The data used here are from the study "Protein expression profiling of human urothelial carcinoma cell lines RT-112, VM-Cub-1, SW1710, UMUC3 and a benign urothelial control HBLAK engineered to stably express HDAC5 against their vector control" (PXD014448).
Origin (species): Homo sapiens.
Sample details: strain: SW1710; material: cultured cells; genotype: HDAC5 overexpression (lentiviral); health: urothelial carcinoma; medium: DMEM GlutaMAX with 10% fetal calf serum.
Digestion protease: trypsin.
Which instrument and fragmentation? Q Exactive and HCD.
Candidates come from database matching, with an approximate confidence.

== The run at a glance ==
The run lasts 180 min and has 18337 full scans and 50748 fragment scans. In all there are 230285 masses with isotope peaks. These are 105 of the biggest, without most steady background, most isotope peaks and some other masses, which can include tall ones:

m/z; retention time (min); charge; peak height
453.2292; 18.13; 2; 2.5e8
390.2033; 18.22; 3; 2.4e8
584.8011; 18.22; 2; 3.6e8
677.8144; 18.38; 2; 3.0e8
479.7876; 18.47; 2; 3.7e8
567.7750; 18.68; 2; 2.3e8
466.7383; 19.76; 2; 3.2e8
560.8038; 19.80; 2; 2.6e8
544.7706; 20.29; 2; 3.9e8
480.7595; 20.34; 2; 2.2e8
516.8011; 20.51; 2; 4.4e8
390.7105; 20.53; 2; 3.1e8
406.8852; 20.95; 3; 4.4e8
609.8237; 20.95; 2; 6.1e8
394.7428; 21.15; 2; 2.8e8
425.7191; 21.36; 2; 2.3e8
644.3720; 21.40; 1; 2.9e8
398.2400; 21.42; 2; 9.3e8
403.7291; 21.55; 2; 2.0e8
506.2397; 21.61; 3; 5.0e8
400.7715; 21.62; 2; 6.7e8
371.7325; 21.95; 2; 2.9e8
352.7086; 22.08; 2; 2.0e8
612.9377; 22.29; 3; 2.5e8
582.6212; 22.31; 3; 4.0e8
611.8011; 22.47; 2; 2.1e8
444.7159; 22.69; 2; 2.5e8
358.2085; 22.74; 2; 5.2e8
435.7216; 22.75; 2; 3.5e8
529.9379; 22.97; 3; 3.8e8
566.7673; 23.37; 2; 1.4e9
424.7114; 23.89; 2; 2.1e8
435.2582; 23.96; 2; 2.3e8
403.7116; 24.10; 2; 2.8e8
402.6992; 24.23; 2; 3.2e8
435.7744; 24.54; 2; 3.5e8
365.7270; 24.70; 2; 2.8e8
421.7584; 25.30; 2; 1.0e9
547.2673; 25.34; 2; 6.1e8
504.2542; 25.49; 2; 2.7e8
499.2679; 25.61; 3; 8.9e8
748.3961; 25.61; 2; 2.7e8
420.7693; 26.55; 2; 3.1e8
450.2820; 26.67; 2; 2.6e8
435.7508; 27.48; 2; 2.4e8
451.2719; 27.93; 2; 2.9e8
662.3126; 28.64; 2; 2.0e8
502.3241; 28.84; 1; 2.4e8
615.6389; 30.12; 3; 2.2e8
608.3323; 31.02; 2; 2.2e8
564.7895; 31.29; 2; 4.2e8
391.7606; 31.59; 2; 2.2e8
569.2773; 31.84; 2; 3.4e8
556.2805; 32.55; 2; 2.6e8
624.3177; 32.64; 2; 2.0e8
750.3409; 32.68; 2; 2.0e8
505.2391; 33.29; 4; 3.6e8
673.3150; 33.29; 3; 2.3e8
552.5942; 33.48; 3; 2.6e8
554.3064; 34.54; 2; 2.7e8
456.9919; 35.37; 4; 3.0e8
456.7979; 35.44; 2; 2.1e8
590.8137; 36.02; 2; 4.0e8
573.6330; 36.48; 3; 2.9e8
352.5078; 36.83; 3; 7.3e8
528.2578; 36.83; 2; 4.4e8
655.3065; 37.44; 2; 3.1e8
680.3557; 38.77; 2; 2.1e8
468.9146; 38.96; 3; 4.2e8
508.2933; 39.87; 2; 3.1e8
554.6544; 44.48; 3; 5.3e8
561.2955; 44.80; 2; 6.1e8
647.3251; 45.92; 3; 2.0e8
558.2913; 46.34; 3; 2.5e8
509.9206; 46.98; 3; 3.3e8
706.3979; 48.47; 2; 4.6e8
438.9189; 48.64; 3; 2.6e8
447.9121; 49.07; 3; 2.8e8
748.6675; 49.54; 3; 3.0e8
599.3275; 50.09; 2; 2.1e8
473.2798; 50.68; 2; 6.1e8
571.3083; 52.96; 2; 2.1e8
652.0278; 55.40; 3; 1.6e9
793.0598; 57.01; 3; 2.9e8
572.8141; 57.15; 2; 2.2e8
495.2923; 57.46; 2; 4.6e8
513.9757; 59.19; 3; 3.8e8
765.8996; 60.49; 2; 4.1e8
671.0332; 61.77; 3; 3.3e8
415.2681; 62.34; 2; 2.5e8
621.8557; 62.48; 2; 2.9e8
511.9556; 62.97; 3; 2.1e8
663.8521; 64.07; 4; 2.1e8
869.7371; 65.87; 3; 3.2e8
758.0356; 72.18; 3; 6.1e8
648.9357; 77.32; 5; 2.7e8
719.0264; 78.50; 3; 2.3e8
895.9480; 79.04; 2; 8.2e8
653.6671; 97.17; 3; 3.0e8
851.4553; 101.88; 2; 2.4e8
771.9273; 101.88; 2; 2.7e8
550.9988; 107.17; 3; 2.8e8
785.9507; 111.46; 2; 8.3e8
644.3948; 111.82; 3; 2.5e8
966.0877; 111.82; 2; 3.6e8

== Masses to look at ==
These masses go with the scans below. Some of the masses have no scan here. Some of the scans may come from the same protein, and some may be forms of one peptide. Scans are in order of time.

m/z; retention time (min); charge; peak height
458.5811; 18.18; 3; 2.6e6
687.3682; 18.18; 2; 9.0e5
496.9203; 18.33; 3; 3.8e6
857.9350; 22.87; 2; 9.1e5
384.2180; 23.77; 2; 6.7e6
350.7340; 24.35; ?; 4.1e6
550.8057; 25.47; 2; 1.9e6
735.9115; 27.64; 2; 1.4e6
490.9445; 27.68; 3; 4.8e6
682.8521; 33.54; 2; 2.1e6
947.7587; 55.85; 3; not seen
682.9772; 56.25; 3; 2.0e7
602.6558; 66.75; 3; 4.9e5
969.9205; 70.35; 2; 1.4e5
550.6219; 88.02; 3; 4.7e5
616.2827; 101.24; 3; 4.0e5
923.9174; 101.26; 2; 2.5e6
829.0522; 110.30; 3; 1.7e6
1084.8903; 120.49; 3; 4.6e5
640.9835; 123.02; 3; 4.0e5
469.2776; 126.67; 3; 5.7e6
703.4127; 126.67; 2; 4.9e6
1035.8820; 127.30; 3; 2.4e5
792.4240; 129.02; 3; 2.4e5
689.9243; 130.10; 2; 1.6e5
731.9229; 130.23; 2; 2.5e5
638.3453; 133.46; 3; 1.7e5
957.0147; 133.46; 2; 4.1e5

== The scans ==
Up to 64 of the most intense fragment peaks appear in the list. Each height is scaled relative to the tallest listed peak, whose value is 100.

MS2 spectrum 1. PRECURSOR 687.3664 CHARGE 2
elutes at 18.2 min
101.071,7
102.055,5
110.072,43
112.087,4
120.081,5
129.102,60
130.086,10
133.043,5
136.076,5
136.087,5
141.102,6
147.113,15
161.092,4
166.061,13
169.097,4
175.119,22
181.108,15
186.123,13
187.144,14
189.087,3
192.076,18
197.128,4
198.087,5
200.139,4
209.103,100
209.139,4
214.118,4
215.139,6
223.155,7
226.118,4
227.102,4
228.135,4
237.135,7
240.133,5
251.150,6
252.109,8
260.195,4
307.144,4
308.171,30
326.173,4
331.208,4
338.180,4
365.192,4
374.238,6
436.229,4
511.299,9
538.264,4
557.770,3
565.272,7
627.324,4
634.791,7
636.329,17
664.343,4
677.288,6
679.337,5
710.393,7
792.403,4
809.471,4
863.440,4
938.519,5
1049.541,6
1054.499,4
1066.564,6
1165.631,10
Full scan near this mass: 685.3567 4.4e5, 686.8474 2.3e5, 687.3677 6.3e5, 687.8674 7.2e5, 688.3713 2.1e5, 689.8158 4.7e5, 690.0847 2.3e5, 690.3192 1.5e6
Potential peptides: {"AHVQEVAQHNLK": "99%"}
From: Kinectin (KTN1, Q86UP2)
What each peak is: b2 (209.103), y1-H2O (129.102), imm H (110.072), b3 (308.171), a2 (181.108), y1 (147.113), y10 (1165.631), y1-NH3 (130.086), y4 (511.299), internal-HN (252.109), imm Q (101.071), b5 (565.272), y6 (710.393), internal-HV (237.135), y9 (1066.564), y9-NH3 (1049.541), y3 (374.238), imm E (102.055), internal-HV-CO (209.139), internal-HVQ (365.192), internal-VQ (228.135), internal-VQ-CO (200.139), b4 (436.229), b8 (863.440), y2 (260.195), b6 (664.343), b10^2 (557.770)

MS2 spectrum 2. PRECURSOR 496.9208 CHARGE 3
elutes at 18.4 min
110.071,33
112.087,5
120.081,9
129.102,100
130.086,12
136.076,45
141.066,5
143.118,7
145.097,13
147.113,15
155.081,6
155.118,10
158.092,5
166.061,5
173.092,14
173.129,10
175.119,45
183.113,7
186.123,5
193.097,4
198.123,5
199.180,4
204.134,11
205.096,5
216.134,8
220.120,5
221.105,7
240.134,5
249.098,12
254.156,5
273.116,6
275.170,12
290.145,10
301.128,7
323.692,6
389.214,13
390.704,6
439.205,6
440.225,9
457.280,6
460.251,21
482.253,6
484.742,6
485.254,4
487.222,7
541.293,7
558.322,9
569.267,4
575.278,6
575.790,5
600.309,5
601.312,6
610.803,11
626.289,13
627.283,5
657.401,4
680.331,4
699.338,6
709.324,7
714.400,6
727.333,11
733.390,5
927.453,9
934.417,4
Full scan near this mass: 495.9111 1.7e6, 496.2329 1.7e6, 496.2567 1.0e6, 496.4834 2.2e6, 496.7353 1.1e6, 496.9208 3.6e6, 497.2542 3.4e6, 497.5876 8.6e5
Potential peptides: {"KGEGDGGQKQVEQK via the M+1 peak": "75%"}
From: Chromodomain-helicase-DNA-binding protein 3 (CHD3, Q12873), if the peptide is right
What each peak is: y1-H2O (129.102), y1 (147.113), y2 (275.170), y1-NH3 (130.086), b5 (487.222), b7^2 (301.128), b2 (186.123), y13^2 (680.331)

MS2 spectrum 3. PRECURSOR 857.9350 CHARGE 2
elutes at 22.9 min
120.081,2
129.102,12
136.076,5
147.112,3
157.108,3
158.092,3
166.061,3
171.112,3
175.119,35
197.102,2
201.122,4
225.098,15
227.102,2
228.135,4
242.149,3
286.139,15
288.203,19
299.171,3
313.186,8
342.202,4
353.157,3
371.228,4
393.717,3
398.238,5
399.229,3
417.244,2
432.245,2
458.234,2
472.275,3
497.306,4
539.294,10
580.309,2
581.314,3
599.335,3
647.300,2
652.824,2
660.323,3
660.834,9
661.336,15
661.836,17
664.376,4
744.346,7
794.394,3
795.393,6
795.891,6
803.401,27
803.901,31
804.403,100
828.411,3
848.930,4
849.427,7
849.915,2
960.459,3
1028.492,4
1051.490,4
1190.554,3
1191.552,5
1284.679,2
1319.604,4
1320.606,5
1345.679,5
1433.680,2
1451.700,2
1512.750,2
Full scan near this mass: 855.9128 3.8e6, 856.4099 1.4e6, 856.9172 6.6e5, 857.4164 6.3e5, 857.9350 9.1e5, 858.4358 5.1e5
Potential peptides: {"SHQGLDRQELSFAAR": "90%"}
From: Fatty acid synthase (FASN, P49327)
What each peak is: y1 (175.119), internal-GLD (286.139), b2 (225.098), y9^2 (539.294), precursor-NH3^2 (849.427), y12-NH3 (1345.679), precursor-H2O^2 (848.930), y6 (664.376), b9 (1051.490), b3 (353.157), y1-NH3 (158.092), b7 (794.394), internal-QGL (299.171), y1-H2O (157.108), imm F (120.081), b13-H2O (1451.700), a2 (197.102)

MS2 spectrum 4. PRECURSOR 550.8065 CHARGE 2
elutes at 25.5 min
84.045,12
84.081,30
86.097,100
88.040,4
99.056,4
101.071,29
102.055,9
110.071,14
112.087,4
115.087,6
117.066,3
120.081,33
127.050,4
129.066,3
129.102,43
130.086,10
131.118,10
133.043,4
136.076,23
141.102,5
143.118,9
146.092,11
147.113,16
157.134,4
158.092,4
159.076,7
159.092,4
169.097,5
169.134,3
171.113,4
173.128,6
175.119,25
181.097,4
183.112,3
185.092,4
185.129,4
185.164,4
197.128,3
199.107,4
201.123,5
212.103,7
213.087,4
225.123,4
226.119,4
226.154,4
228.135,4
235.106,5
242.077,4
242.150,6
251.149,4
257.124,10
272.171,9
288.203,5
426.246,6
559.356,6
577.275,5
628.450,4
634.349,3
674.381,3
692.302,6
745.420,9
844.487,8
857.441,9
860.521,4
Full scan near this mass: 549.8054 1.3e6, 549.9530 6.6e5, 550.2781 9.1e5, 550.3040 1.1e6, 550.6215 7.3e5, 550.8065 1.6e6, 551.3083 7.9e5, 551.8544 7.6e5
Potential peptides: {"(cam)-AQVADVVVSR": "75%"}
From: Fatty acid synthase (FASN, P49327), if the peptide is right
What each peak is: a1 (101.071), y1 (175.119), imm Q-NH3 (84.045), b2 (257.124), y7 (745.420), y8 (844.487), y5 (559.356), imm D (88.040), y1-NH3 (158.092), imm R-NH3 (112.087), y6 (674.381), b1 (129.066)

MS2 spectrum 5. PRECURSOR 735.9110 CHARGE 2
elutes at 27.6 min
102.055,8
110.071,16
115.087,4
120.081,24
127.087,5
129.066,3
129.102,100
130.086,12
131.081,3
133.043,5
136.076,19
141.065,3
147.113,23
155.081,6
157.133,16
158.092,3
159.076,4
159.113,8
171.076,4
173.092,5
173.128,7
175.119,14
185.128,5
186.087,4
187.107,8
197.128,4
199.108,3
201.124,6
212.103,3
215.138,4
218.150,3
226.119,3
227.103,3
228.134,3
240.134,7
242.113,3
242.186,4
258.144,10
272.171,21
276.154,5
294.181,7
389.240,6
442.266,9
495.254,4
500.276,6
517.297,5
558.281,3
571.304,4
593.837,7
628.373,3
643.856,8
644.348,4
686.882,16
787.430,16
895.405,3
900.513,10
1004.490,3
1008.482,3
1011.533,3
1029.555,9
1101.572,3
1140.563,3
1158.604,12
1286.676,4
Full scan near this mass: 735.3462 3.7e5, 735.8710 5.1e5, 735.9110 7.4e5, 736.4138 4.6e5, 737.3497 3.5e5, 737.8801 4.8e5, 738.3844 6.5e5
Potential peptides: {"ALKEEIGNVQLEK": "99%"}
From: Kinectin (KTN1, Q86UP2)
What each peak is: y1-H2O (129.102), y1 (147.113), y7 (787.430), a2 (157.133), y1-NH3 (130.086), y10 (1158.604), y2-H2O (258.144), y8 (900.513), b4 (442.266), y9 (1029.555), y11^2 (643.856), imm E (102.055), y4-NH3 (500.276), y3 (389.240), y4 (517.297), b2 (185.128), y2 (276.154), b5 (571.304), y11 (1286.676), y9-H2O (1011.533)

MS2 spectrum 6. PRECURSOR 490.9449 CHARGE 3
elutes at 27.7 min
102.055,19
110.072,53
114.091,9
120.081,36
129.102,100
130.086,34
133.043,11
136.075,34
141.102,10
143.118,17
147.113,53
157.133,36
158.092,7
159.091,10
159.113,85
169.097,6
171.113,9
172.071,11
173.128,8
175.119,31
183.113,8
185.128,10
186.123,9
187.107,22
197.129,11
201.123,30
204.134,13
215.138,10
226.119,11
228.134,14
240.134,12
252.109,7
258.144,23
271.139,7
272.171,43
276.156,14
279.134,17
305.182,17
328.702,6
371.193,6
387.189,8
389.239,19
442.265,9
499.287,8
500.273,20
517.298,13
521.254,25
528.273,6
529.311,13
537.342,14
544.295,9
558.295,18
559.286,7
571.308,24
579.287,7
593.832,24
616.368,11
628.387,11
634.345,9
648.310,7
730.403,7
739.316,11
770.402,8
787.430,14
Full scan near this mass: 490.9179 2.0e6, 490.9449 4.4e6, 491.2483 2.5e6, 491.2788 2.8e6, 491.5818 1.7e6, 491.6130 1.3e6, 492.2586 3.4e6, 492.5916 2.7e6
Same neutral mass as scan 5, at another charge and at about the same time. Shared peaks include that scan's b2, b4, b5, y1, y2, y3, y4 and y7.
Potential peptides: {"ALKEEIGNVQLEK": "99%"}
From: Kinectin (KTN1, Q86UP2)
What each peak is: y1-H2O (129.102), y1 (147.113), a2 (157.133), y1-NH3 (130.086), b5 (571.308), y2-H2O (258.144), y4-NH3 (500.273), y3 (389.239), imm E (102.055), y7 (787.430), y2 (276.156), y4 (517.298), y5 (616.368), b2 (185.128), b4 (442.265), y4-H2O (499.287), internal-KEE (387.189), y7-NH3 (770.402), internal-GNV (271.139), y6 (730.403), internal-QLE (371.193)

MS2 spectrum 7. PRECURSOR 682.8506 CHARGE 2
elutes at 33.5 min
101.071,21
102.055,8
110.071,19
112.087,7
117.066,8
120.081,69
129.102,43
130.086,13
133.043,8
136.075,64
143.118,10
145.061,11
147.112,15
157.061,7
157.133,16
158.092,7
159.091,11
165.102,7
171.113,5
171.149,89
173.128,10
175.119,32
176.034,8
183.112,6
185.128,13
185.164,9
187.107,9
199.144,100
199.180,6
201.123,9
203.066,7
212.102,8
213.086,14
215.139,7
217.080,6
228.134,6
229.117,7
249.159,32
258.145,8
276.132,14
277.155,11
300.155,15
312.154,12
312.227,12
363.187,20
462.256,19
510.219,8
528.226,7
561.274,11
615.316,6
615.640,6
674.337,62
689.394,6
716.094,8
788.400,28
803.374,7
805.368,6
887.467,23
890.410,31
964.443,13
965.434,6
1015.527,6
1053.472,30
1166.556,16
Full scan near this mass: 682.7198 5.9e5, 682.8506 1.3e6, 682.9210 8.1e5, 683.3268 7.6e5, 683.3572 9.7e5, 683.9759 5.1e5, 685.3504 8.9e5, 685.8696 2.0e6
Potential peptides: {"VVIYSEPDVSEK": "99%"}
From: Beta/gamma crystallin domain-containing protein 1 (CRYBG1, Q9Y4K1)
What each peak is: b2 (199.144), a2 (171.149), imm Y (136.075), y6 (674.337), y1-H2O (129.102), internal-IY-CO (249.159), y8 (890.410), y9 (1053.472), y3 (363.187), y4 (462.256), y10 (1166.556), y1 (147.112), internal-PD (213.086), y1-NH3 (130.086), b3 (312.227), internal-PDV (312.154), internal-IY (277.155), internal-VS (187.107), imm E (102.055), y2-H2O (258.145), y7 (803.374), internal-PDVSE (528.226), internal-SE (217.080)
Likely interfering peptide: SDFQVNLNNASR [z=2] - y1 (175.119), b2 (203.066), y5 (561.274), y7 (788.400), y8 (887.467), y9 (1015.527)

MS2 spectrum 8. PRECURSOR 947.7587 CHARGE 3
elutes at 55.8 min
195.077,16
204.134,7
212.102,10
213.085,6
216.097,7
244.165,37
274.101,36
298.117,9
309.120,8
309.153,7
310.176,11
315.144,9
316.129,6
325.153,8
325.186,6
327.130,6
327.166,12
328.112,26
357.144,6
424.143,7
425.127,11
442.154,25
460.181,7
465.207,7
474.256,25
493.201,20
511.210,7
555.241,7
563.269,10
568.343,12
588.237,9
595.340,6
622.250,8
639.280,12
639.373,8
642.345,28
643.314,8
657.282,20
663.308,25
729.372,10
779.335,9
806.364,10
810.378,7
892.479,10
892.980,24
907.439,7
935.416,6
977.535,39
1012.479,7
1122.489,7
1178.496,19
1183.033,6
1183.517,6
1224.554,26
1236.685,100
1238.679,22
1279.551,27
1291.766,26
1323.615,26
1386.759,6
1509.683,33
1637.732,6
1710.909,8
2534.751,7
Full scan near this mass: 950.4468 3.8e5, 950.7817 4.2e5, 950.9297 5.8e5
Potential peptides: {"SGEWQETSGEIQWVSTEKTDGTEEK": "90%"}
From: Wings apart-like protein homolog (WAPL, Q7Z5K2)
What each peak is: b3 (274.101), y13 (1509.683), y12 (1323.615), y11 (1224.554), y5 (563.269), y7 (779.335), b5 (588.237), b4 (460.181), y8 (907.439), y14-H2O^2 (810.378), y18^2 (1012.479), y21-NH3^2 (1183.033), y14 (1637.732)

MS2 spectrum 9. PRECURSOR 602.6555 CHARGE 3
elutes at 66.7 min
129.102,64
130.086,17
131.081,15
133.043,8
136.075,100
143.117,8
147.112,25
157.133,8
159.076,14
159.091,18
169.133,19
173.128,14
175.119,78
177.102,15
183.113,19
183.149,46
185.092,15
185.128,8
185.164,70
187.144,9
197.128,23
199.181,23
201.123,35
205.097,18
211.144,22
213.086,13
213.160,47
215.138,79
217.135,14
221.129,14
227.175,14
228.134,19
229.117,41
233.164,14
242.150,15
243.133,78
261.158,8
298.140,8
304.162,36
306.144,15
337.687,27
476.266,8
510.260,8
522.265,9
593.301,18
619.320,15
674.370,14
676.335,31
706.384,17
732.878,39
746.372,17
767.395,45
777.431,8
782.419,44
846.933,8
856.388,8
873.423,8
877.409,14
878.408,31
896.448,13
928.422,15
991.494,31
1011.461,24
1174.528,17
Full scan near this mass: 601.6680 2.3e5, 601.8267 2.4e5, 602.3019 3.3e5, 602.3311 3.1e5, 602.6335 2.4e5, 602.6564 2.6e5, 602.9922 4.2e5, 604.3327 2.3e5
Potential peptides: {"LEVINSFLTDASQGRR": "90%"}
From: Protein LRATD2 (LRATD2, Q96KN1)
What each peak is: a2 (215.138), b2 (243.133), y1 (175.119), y14^2 (782.419), y13^2 (732.878), y12^2 (676.335), y6^2 (337.687), y11^2 (619.320), y6 (674.370), y8-NH3 (873.423), y15^2 (846.933)

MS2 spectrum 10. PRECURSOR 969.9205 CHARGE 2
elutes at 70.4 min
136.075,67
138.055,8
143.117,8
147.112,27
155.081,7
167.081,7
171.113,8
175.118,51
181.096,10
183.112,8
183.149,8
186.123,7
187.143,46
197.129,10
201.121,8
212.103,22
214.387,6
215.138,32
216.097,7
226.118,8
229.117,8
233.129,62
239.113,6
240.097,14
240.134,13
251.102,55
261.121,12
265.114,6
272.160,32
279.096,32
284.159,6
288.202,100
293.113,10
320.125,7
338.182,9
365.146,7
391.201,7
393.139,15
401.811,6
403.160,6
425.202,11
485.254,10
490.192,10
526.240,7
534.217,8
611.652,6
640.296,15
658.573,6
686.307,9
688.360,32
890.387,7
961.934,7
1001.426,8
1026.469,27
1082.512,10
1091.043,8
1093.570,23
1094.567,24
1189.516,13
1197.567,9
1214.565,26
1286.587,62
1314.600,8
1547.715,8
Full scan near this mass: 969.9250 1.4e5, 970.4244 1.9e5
Potential peptides: {"DYNPYPYSDAINTYDK": "99%"}
From: CLIP-associating protein 1 (CLASP1, Q7Z460)
What each peak is: imm Y (136.075), y11 (1286.587), a2 (251.102), b2 (279.096), y1 (147.112), y9 (1026.469), b3 (393.139), y5 (640.296), y3 (425.202), b4 (490.192), internal-PYSDA (534.217), a3 (365.146)

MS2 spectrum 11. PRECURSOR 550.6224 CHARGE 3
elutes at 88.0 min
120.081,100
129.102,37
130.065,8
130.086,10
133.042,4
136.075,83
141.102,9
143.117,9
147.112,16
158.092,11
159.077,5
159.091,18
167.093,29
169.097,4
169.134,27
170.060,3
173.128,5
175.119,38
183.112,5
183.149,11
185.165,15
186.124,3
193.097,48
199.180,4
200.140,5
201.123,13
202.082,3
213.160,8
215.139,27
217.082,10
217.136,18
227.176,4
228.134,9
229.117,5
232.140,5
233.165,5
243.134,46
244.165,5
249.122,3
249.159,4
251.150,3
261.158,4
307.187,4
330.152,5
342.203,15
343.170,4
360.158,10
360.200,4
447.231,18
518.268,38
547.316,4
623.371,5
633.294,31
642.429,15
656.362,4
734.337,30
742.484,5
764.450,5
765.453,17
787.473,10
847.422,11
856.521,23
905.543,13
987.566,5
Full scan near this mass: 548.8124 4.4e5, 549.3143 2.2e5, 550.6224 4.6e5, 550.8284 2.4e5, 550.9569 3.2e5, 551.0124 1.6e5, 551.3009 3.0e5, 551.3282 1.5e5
Relative to scan 9, this peptide measures about 156.10 Da lighter. Shared peaks include scan 9's b2 and y1. Moved by the same mass: scan 9's y6 to 518.268 (y5 here).
Potential peptides: {"LEVINSFLTDASQGR": "99%"}
From: Protein LRATD2 (LRATD2, Q96KN1)
What each peak is: imm F (120.081), b2 (243.134), y5 (518.268), y1 (175.119), y6 (633.294), y7 (734.337), a2 (215.139), y4 (447.231), b3 (342.203), y1-NH3 (158.092), y8 (847.422), y2 (232.140), b6 (656.362), y3 (360.200), y3-NH3 (343.170)

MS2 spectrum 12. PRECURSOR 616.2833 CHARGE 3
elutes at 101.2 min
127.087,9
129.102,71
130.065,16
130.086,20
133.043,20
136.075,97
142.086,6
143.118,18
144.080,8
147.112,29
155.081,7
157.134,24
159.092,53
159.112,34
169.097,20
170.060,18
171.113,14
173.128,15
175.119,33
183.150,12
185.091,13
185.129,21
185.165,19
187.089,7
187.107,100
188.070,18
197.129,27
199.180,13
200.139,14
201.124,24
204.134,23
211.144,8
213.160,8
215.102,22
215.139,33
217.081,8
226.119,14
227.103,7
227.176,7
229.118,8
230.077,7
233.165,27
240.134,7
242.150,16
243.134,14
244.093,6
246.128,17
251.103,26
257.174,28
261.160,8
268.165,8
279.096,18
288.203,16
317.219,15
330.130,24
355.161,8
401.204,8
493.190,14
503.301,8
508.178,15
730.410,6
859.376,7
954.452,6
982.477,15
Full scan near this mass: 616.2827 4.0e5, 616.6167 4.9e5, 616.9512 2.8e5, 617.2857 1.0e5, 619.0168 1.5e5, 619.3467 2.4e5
Potential peptides: {"DVDYVC(cam)ISDNYWLGK": "99%"}
From: Cytosolic non-specific dipeptidase (CNDP2, Q96KP4)
What each peak is: a2 (187.107), imm Y (136.075), y1-H2O (129.102), imm W (159.092), y3^2 (159.112), y1 (147.112), b3 (330.130), y2 (204.134), b2 (215.102), y1-NH3 (130.086), imm C(cam) (133.043), y8 (982.477), y3 (317.219), b4 (493.190), y4 (503.301)

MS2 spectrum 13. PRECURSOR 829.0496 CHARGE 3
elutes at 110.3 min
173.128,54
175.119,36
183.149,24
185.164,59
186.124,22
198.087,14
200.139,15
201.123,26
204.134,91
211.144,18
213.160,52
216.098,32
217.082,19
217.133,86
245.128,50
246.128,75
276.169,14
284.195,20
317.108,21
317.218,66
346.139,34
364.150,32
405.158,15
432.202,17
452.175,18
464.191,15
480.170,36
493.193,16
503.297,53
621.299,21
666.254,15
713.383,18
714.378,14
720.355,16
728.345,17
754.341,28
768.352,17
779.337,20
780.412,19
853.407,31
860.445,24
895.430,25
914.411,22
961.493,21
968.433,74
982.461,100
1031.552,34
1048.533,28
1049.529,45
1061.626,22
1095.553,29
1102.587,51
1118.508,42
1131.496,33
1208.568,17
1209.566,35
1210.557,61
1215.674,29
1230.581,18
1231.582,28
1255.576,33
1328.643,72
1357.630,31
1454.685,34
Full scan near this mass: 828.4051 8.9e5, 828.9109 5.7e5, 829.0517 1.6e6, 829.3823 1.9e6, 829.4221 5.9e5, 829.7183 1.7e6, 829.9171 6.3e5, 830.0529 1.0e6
Against scan 12, the neutral mass is about 638.30 Da heavier. Recurring here: that scan's y2, y3, y4 and y8. Moved by the same mass: scan 12's b2 to 853.407 (b7 here), b3 to 968.433 (b8 here), b4 to 1131.496 (b9 here).
Potential peptides: {"DTFFKDVDYVC(cam)ISDNYWLGK": "99%"}
From: Cytosolic non-specific dipeptidase (CNDP2, Q96KP4)
What each peak is: y8 (982.461), y2 (204.134), b8 (968.433), y3 (317.218), y4 (503.297), internal-SDNY (480.170), b3-H2O (346.139), b9 (1131.496), y10 (1255.576), b3 (364.150), b7 (853.407), y9 (1095.553), b6 (754.341), y7 (895.430), y2-H2O (186.124), b5-H2O (621.299), internal-SDN (317.108), b2 (217.082), y6 (780.412), internal-DVDY (493.193), internal-NYW (464.191)

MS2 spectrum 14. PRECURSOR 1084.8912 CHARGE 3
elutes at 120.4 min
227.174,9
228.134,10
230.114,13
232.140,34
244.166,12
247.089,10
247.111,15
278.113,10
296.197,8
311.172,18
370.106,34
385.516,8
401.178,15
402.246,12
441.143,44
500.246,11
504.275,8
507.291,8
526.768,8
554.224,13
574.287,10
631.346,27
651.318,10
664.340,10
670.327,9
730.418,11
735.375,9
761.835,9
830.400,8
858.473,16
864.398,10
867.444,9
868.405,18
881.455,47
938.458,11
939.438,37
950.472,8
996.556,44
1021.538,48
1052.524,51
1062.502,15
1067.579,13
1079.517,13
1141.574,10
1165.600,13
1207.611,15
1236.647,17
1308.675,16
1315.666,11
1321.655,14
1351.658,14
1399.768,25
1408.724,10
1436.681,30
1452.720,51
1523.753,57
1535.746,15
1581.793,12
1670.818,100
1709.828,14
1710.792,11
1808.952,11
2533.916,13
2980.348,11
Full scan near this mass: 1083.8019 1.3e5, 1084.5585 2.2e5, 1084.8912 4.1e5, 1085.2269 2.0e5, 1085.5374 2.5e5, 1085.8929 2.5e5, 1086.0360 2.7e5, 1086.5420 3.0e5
Potential peptides: {"VM(ox)KEFVGGNTPNVLTLVDNWYQVTQGIGR via the M+1 peak": "85%"}
From: Apolipoprotein L2 (APOL2, Q9BQE5)
What each peak is: y9 (1021.538), y2 (232.140), y12 (1436.681), y6 (631.346), internal-PNV (311.172), y8 (858.473), b2 (247.111), b10-NH3 (1062.502), y13 (1535.746), y10 (1207.611), y11 (1321.655), b10 (1079.517), y4 (402.246), y7 (730.418), b5 (651.318), internal-GIG (228.134)

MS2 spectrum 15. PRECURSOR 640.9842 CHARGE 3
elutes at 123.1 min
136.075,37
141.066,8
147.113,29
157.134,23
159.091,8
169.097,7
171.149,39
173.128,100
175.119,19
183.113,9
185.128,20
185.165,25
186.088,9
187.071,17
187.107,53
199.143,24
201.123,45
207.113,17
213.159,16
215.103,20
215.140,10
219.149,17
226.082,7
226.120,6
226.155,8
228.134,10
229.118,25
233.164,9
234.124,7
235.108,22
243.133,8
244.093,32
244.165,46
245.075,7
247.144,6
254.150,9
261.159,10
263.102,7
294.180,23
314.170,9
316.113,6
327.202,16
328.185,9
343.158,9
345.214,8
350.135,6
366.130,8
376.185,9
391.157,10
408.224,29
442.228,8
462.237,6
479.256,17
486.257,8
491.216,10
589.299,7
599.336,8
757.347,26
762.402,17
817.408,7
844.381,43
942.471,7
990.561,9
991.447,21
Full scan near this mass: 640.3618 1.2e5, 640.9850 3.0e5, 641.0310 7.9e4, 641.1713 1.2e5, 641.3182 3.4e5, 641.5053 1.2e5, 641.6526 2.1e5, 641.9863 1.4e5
Potential peptides: {"VVQDFIDIFSDYANFK": "99%"}
From: Receptor-type tyrosine-protein phosphatase epsilon (PTPRE, P23469)
What each peak is: y7 (844.381), a2 (171.149), imm Y (136.075), y1 (147.113), y3 (408.224), y6 (757.347), b2 (199.143), y2 (294.180), y8 (991.447), y4 (479.256), b3 (327.202), internal-DFID (491.216), internal-QDF (391.157), internal-DFI (376.185), internal-VQD (343.158), internal-SDY (366.130), b4 (442.228), b7 (817.408), b5 (589.299), internal-FSD (350.135), y4-NH3 (462.237)

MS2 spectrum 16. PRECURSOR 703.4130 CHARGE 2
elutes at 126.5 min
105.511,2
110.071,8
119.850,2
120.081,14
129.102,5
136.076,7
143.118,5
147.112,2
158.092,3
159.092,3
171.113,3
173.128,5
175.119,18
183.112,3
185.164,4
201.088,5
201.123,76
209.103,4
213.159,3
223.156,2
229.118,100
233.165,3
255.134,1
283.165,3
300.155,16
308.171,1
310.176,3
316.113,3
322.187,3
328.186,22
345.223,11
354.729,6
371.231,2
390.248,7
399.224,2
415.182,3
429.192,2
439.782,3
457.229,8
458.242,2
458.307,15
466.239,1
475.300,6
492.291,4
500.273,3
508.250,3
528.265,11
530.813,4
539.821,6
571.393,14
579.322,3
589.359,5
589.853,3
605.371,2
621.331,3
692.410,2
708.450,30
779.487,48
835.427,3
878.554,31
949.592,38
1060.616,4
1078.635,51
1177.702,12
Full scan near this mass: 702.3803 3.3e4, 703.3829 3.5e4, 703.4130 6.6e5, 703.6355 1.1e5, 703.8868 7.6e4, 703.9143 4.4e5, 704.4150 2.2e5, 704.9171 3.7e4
Potential peptides: {"DLVEAVAHILGIR": "99%"}
From: Fatty acid synthase (FASN, P49327)
What each peak is: b2 (229.118), a2 (201.123), y10 (1078.635), y7 (779.487), y9 (949.592), y8 (878.554), y6 (708.450), b3 (328.186), y1 (175.119), internal-VEA (300.155), y4 (458.307), y5 (571.393), y11 (1177.702), b5 (528.265), y3 (345.223), imm H (110.071), b4 (457.229), y7^2 (390.248), y6^2 (354.729), y9^2 (475.300), y10^2 (539.821), internal-EA (201.088), internal-AV-CO (143.118), y11^2 (589.359), internal-AH (209.103), y10-H2O^2 (530.813), internal-LV-CO (185.164), y10-H2O (1060.616), internal-AV (171.113), y8^2 (439.782), internal-AHI (322.187), b8 (835.427), internal-LV (213.159), y1-NH3 (158.092), b3-H2O (310.176), a5 (500.273), internal-VEAV (399.224), internal-VAH (308.171)

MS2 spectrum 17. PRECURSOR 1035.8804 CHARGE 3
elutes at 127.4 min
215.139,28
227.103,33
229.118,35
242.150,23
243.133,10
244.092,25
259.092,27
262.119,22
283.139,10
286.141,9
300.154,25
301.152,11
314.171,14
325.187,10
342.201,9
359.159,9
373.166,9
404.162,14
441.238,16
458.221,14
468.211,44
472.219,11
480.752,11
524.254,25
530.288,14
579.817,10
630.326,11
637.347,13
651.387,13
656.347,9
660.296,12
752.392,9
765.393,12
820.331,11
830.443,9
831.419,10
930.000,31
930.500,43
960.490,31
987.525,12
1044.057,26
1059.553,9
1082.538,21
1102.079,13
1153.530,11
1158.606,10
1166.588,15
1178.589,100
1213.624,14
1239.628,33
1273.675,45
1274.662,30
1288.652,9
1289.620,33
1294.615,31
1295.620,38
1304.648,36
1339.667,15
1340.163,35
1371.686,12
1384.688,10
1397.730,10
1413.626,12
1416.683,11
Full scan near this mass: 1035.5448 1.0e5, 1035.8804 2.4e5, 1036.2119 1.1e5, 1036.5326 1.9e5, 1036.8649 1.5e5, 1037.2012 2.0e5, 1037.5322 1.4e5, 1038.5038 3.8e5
Potential peptides: {"VATGRYGPSLGASGAIMTVLAAVC(cam)TKIPEGR via the M+2 peak": "35%"}
From: Presenilin-associated rhomboid-like protein, mitochondrial (PARL, Q9H300), if the peptide is right
What each peak is: y8 (960.490), b14 (1274.662), b11^2 (530.288), b21^2 (987.525), y8^2 (480.752), b6-H2O (630.326), b11 (1059.553)

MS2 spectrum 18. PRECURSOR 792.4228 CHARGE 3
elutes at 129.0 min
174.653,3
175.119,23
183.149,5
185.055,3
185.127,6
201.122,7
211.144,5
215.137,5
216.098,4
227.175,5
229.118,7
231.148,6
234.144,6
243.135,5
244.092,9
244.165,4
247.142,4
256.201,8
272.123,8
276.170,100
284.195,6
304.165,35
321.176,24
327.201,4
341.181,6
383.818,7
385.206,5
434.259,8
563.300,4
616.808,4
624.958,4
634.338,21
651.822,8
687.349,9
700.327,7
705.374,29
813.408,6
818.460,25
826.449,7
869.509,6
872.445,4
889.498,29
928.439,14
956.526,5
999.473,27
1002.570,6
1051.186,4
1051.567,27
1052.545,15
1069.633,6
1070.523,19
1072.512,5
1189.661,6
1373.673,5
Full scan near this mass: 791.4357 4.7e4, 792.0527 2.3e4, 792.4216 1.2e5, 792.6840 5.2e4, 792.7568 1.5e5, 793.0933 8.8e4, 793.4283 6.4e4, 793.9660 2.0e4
Potential peptides: {"(cam)-VFPDKEVMLDAALALAAEISSK": "70%"}
From: Delta(3,5)-Delta(2,4)-dienoyl-CoA isomerase, mitochondrial (ECH1, Q13011), if the peptide is right
What each peak is: a2 (276.170), b2 (304.165), y7 (705.374), y9 (889.498), y8 (818.460), y3 (321.176), y6 (634.338), internal-AAE (272.123), b11^2 (651.822), y4 (434.259), internal-IS (201.122), internal-EV (229.118), internal-PDKEVM (700.327), internal-PDK (341.181), internal-AL (185.127), y2 (234.144), y10 (1002.570), b12 (1373.673), internal-EI-CO (215.137), internal-LAAE (385.206), internal-EI (243.135), y5 (563.300), internal-AALA (327.201), b7 (872.445)

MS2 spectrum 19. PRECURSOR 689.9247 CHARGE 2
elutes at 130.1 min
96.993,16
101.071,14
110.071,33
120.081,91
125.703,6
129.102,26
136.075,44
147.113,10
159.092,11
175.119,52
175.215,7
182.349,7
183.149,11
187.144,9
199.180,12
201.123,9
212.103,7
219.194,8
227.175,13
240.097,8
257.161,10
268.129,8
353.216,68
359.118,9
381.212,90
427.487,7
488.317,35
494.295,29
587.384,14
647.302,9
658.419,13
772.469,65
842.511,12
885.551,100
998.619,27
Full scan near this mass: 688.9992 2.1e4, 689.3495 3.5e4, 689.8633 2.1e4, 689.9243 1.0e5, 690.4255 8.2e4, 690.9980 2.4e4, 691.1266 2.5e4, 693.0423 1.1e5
Potential peptides: {"(pyro)-QGVLLLNAVLTVR": "99%"}
From: Uracil-DNA glycosylase (UNG, P13051)
What each peak is: y8 (885.551), b4 (381.212), a4 (353.216), y7 (772.469), y1 (175.119), y4 (488.317), b5 (494.295), y9 (998.619), y5 (587.384), imm Q (101.071), y6 (658.419), internal-LL (227.175), internal-LL-CO (199.180), y2-NH3 (257.161), internal-TV (201.123), b3 (268.129)

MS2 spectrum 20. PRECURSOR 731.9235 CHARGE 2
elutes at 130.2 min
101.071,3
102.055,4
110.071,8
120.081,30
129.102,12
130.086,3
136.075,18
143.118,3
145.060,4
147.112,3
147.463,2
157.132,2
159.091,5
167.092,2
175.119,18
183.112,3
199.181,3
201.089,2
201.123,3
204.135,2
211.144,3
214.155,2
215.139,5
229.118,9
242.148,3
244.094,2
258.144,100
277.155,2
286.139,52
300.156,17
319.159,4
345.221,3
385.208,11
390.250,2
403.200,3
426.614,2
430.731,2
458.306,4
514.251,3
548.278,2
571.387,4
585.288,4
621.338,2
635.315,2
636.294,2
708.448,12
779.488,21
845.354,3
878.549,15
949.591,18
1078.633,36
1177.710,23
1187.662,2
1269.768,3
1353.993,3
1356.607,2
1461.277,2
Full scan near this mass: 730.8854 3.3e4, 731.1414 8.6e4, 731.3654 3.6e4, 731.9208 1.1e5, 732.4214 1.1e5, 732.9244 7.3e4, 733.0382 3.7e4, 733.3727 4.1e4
Relative to scan 16, this peptide measures about 57.02 Da heavier. Shared peaks include that scan's y5, y6, y7, y7^2, y8, y9, y10 and y11. Shifted by that mass: that scan's b2 to 286.139, b3 to 385.208, b4 to 514.251, b5 to 585.288.
Potential peptides: {"(cam)-DLVEAVAHILGIR": "65%"}
From: Fatty acid synthase (FASN, P49327), if the peptide is right
What each peak is: a2 (258.144), b2 (286.139), y10 (1078.633), y11 (1177.710), y7 (779.488), y1 (175.119), y9 (949.591), internal-VEA (300.156), y8 (878.549), y6 (708.448), b3 (385.208), internal-VE (229.118), imm H (110.071), y4 (458.306), a1 (145.060), b5 (585.288), y5 (571.387), imm E (102.055), internal-VE-CO (201.123), b4 (514.251), y3 (345.221), internal-AVA (242.148), y7^2 (390.250)

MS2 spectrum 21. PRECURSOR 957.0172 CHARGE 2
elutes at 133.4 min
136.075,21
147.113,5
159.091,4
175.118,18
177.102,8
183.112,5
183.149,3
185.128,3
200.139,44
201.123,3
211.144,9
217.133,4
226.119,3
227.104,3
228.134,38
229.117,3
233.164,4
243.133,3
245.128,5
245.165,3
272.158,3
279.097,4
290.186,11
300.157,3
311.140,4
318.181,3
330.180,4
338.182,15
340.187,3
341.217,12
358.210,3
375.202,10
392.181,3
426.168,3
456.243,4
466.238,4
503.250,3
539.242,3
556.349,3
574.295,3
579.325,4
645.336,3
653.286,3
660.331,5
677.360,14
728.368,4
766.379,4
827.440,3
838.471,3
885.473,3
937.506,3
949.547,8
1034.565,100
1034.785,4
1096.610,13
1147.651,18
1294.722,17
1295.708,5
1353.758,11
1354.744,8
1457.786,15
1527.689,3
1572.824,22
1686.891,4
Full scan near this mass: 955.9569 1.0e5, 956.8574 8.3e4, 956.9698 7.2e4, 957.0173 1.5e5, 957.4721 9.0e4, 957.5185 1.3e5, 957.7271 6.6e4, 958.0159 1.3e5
Potential peptides: {"NLIDYFIPFLPLEYR": "99%"}
From: Torsin-3A (TOR3A, Q9H497) (or a close relative)
What each peak is: y8 (1034.565), a2 (200.139), b2 (228.134), imm Y (136.075), y9 (1147.651), y1 (175.118), y10 (1294.722), y11 (1457.786), y2 (338.182), y5 (677.360), b3 (341.217), internal-IP (211.144), internal-PF (245.128), y5-NH3 (660.331), internal-DY (279.097), b4 (456.243), b6 (766.379), internal-PF-CO (217.133), internal-YF (311.140), internal-LE (243.133), internal-IP-CO (183.149), internal-ID (229.117), internal-DYF (426.168), internal-PLE (340.187), y7 (937.506), internal-IDY (392.181), internal-PLEY (503.250), internal-FIP (358.210), internal-ID-CO (201.123)

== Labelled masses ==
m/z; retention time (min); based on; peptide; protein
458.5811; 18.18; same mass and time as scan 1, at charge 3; AHVQEVAQHNLK; KTN1
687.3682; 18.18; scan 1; AHVQEVAQHNLK; KTN1
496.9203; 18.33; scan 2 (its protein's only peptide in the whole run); KGEGDGGQKQVEQK via the M+1 peak (uncertain); CHD3, if the peptide is right (rests on one peptide)
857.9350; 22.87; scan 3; SHQGLDRQELSFAAR; FASN
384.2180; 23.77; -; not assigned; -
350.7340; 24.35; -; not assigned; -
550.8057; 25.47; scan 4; (cam)-AQVADVVVSR (uncertain); FASN, if the peptide is right
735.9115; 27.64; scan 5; ALKEEIGNVQLEK; KTN1
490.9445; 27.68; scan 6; ALKEEIGNVQLEK; KTN1
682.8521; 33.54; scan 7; VVIYSEPDVSEK; CRYBG1
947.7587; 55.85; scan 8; SGEWQETSGEIQWVSTEKTDGTEEK; WAPL
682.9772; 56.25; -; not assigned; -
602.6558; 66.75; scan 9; LEVINSFLTDASQGRR; LRATD2
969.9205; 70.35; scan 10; DYNPYPYSDAINTYDK; CLASP1
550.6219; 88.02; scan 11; LEVINSFLTDASQGR; LRATD2
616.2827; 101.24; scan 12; DVDYVC(cam)ISDNYWLGK; CNDP2
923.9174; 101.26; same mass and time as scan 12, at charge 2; DVDYVC(cam)ISDNYWLGK; CNDP2
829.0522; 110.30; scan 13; DTFFKDVDYVC(cam)ISDNYWLGK; CNDP2
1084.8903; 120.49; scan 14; VM(ox)KEFVGGNTPNVLTLVDNWYQVTQGIGR via the M+1 peak; APOL2
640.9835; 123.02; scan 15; VVQDFIDIFSDYANFK; PTPRE
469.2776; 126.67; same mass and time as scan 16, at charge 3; DLVEAVAHILGIR; FASN
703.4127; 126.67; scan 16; DLVEAVAHILGIR; FASN
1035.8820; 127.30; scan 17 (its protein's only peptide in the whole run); VATGRYGPSLGASGAIMTVLAAVC(cam)TKIPEGR via the M+2 peak (only a guess); PARL, if the peptide is right (rests on one peptide)
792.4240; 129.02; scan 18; (cam)-VFPDKEVMLDAALALAAEISSK (uncertain); ECH1, if the peptide is right
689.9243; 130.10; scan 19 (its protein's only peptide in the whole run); (pyro)-QGVLLLNAVLTVR; UNG (rests on one peptide)
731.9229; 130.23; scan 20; (cam)-DLVEAVAHILGIR (uncertain); FASN, if the peptide is right
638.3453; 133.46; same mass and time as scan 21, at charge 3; NLIDYFIPFLPLEYR; TOR3A (or a close relative)
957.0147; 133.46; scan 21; NLIDYFIPFLPLEYR; TOR3A (or a close relative)

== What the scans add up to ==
- Scans 1, 5 and 6: 2 peptides of Kinectin (KTN1, Q86UP2). These scans cover residues 840-852 and 909-920 of its 1357 residues.
- Scans 3 and 16: 2 peptides of Fatty acid synthase (FASN, P49327). These scans cover residues 2126-2138 and 2407-2421 of its 2511 residues. Scans 4 and 20 may belong here too.
- Scans 9 and 11: 2 peptides of Protein LRATD2 (LRATD2, Q96KN1). These scans cover residues 148-163 of its 310 residues.
- Scans 12 and 13: 2 peptides of Cytosolic non-specific dipeptidase (CNDP2, Q96KP4). These scans cover residues 182-201 of its 475 residues.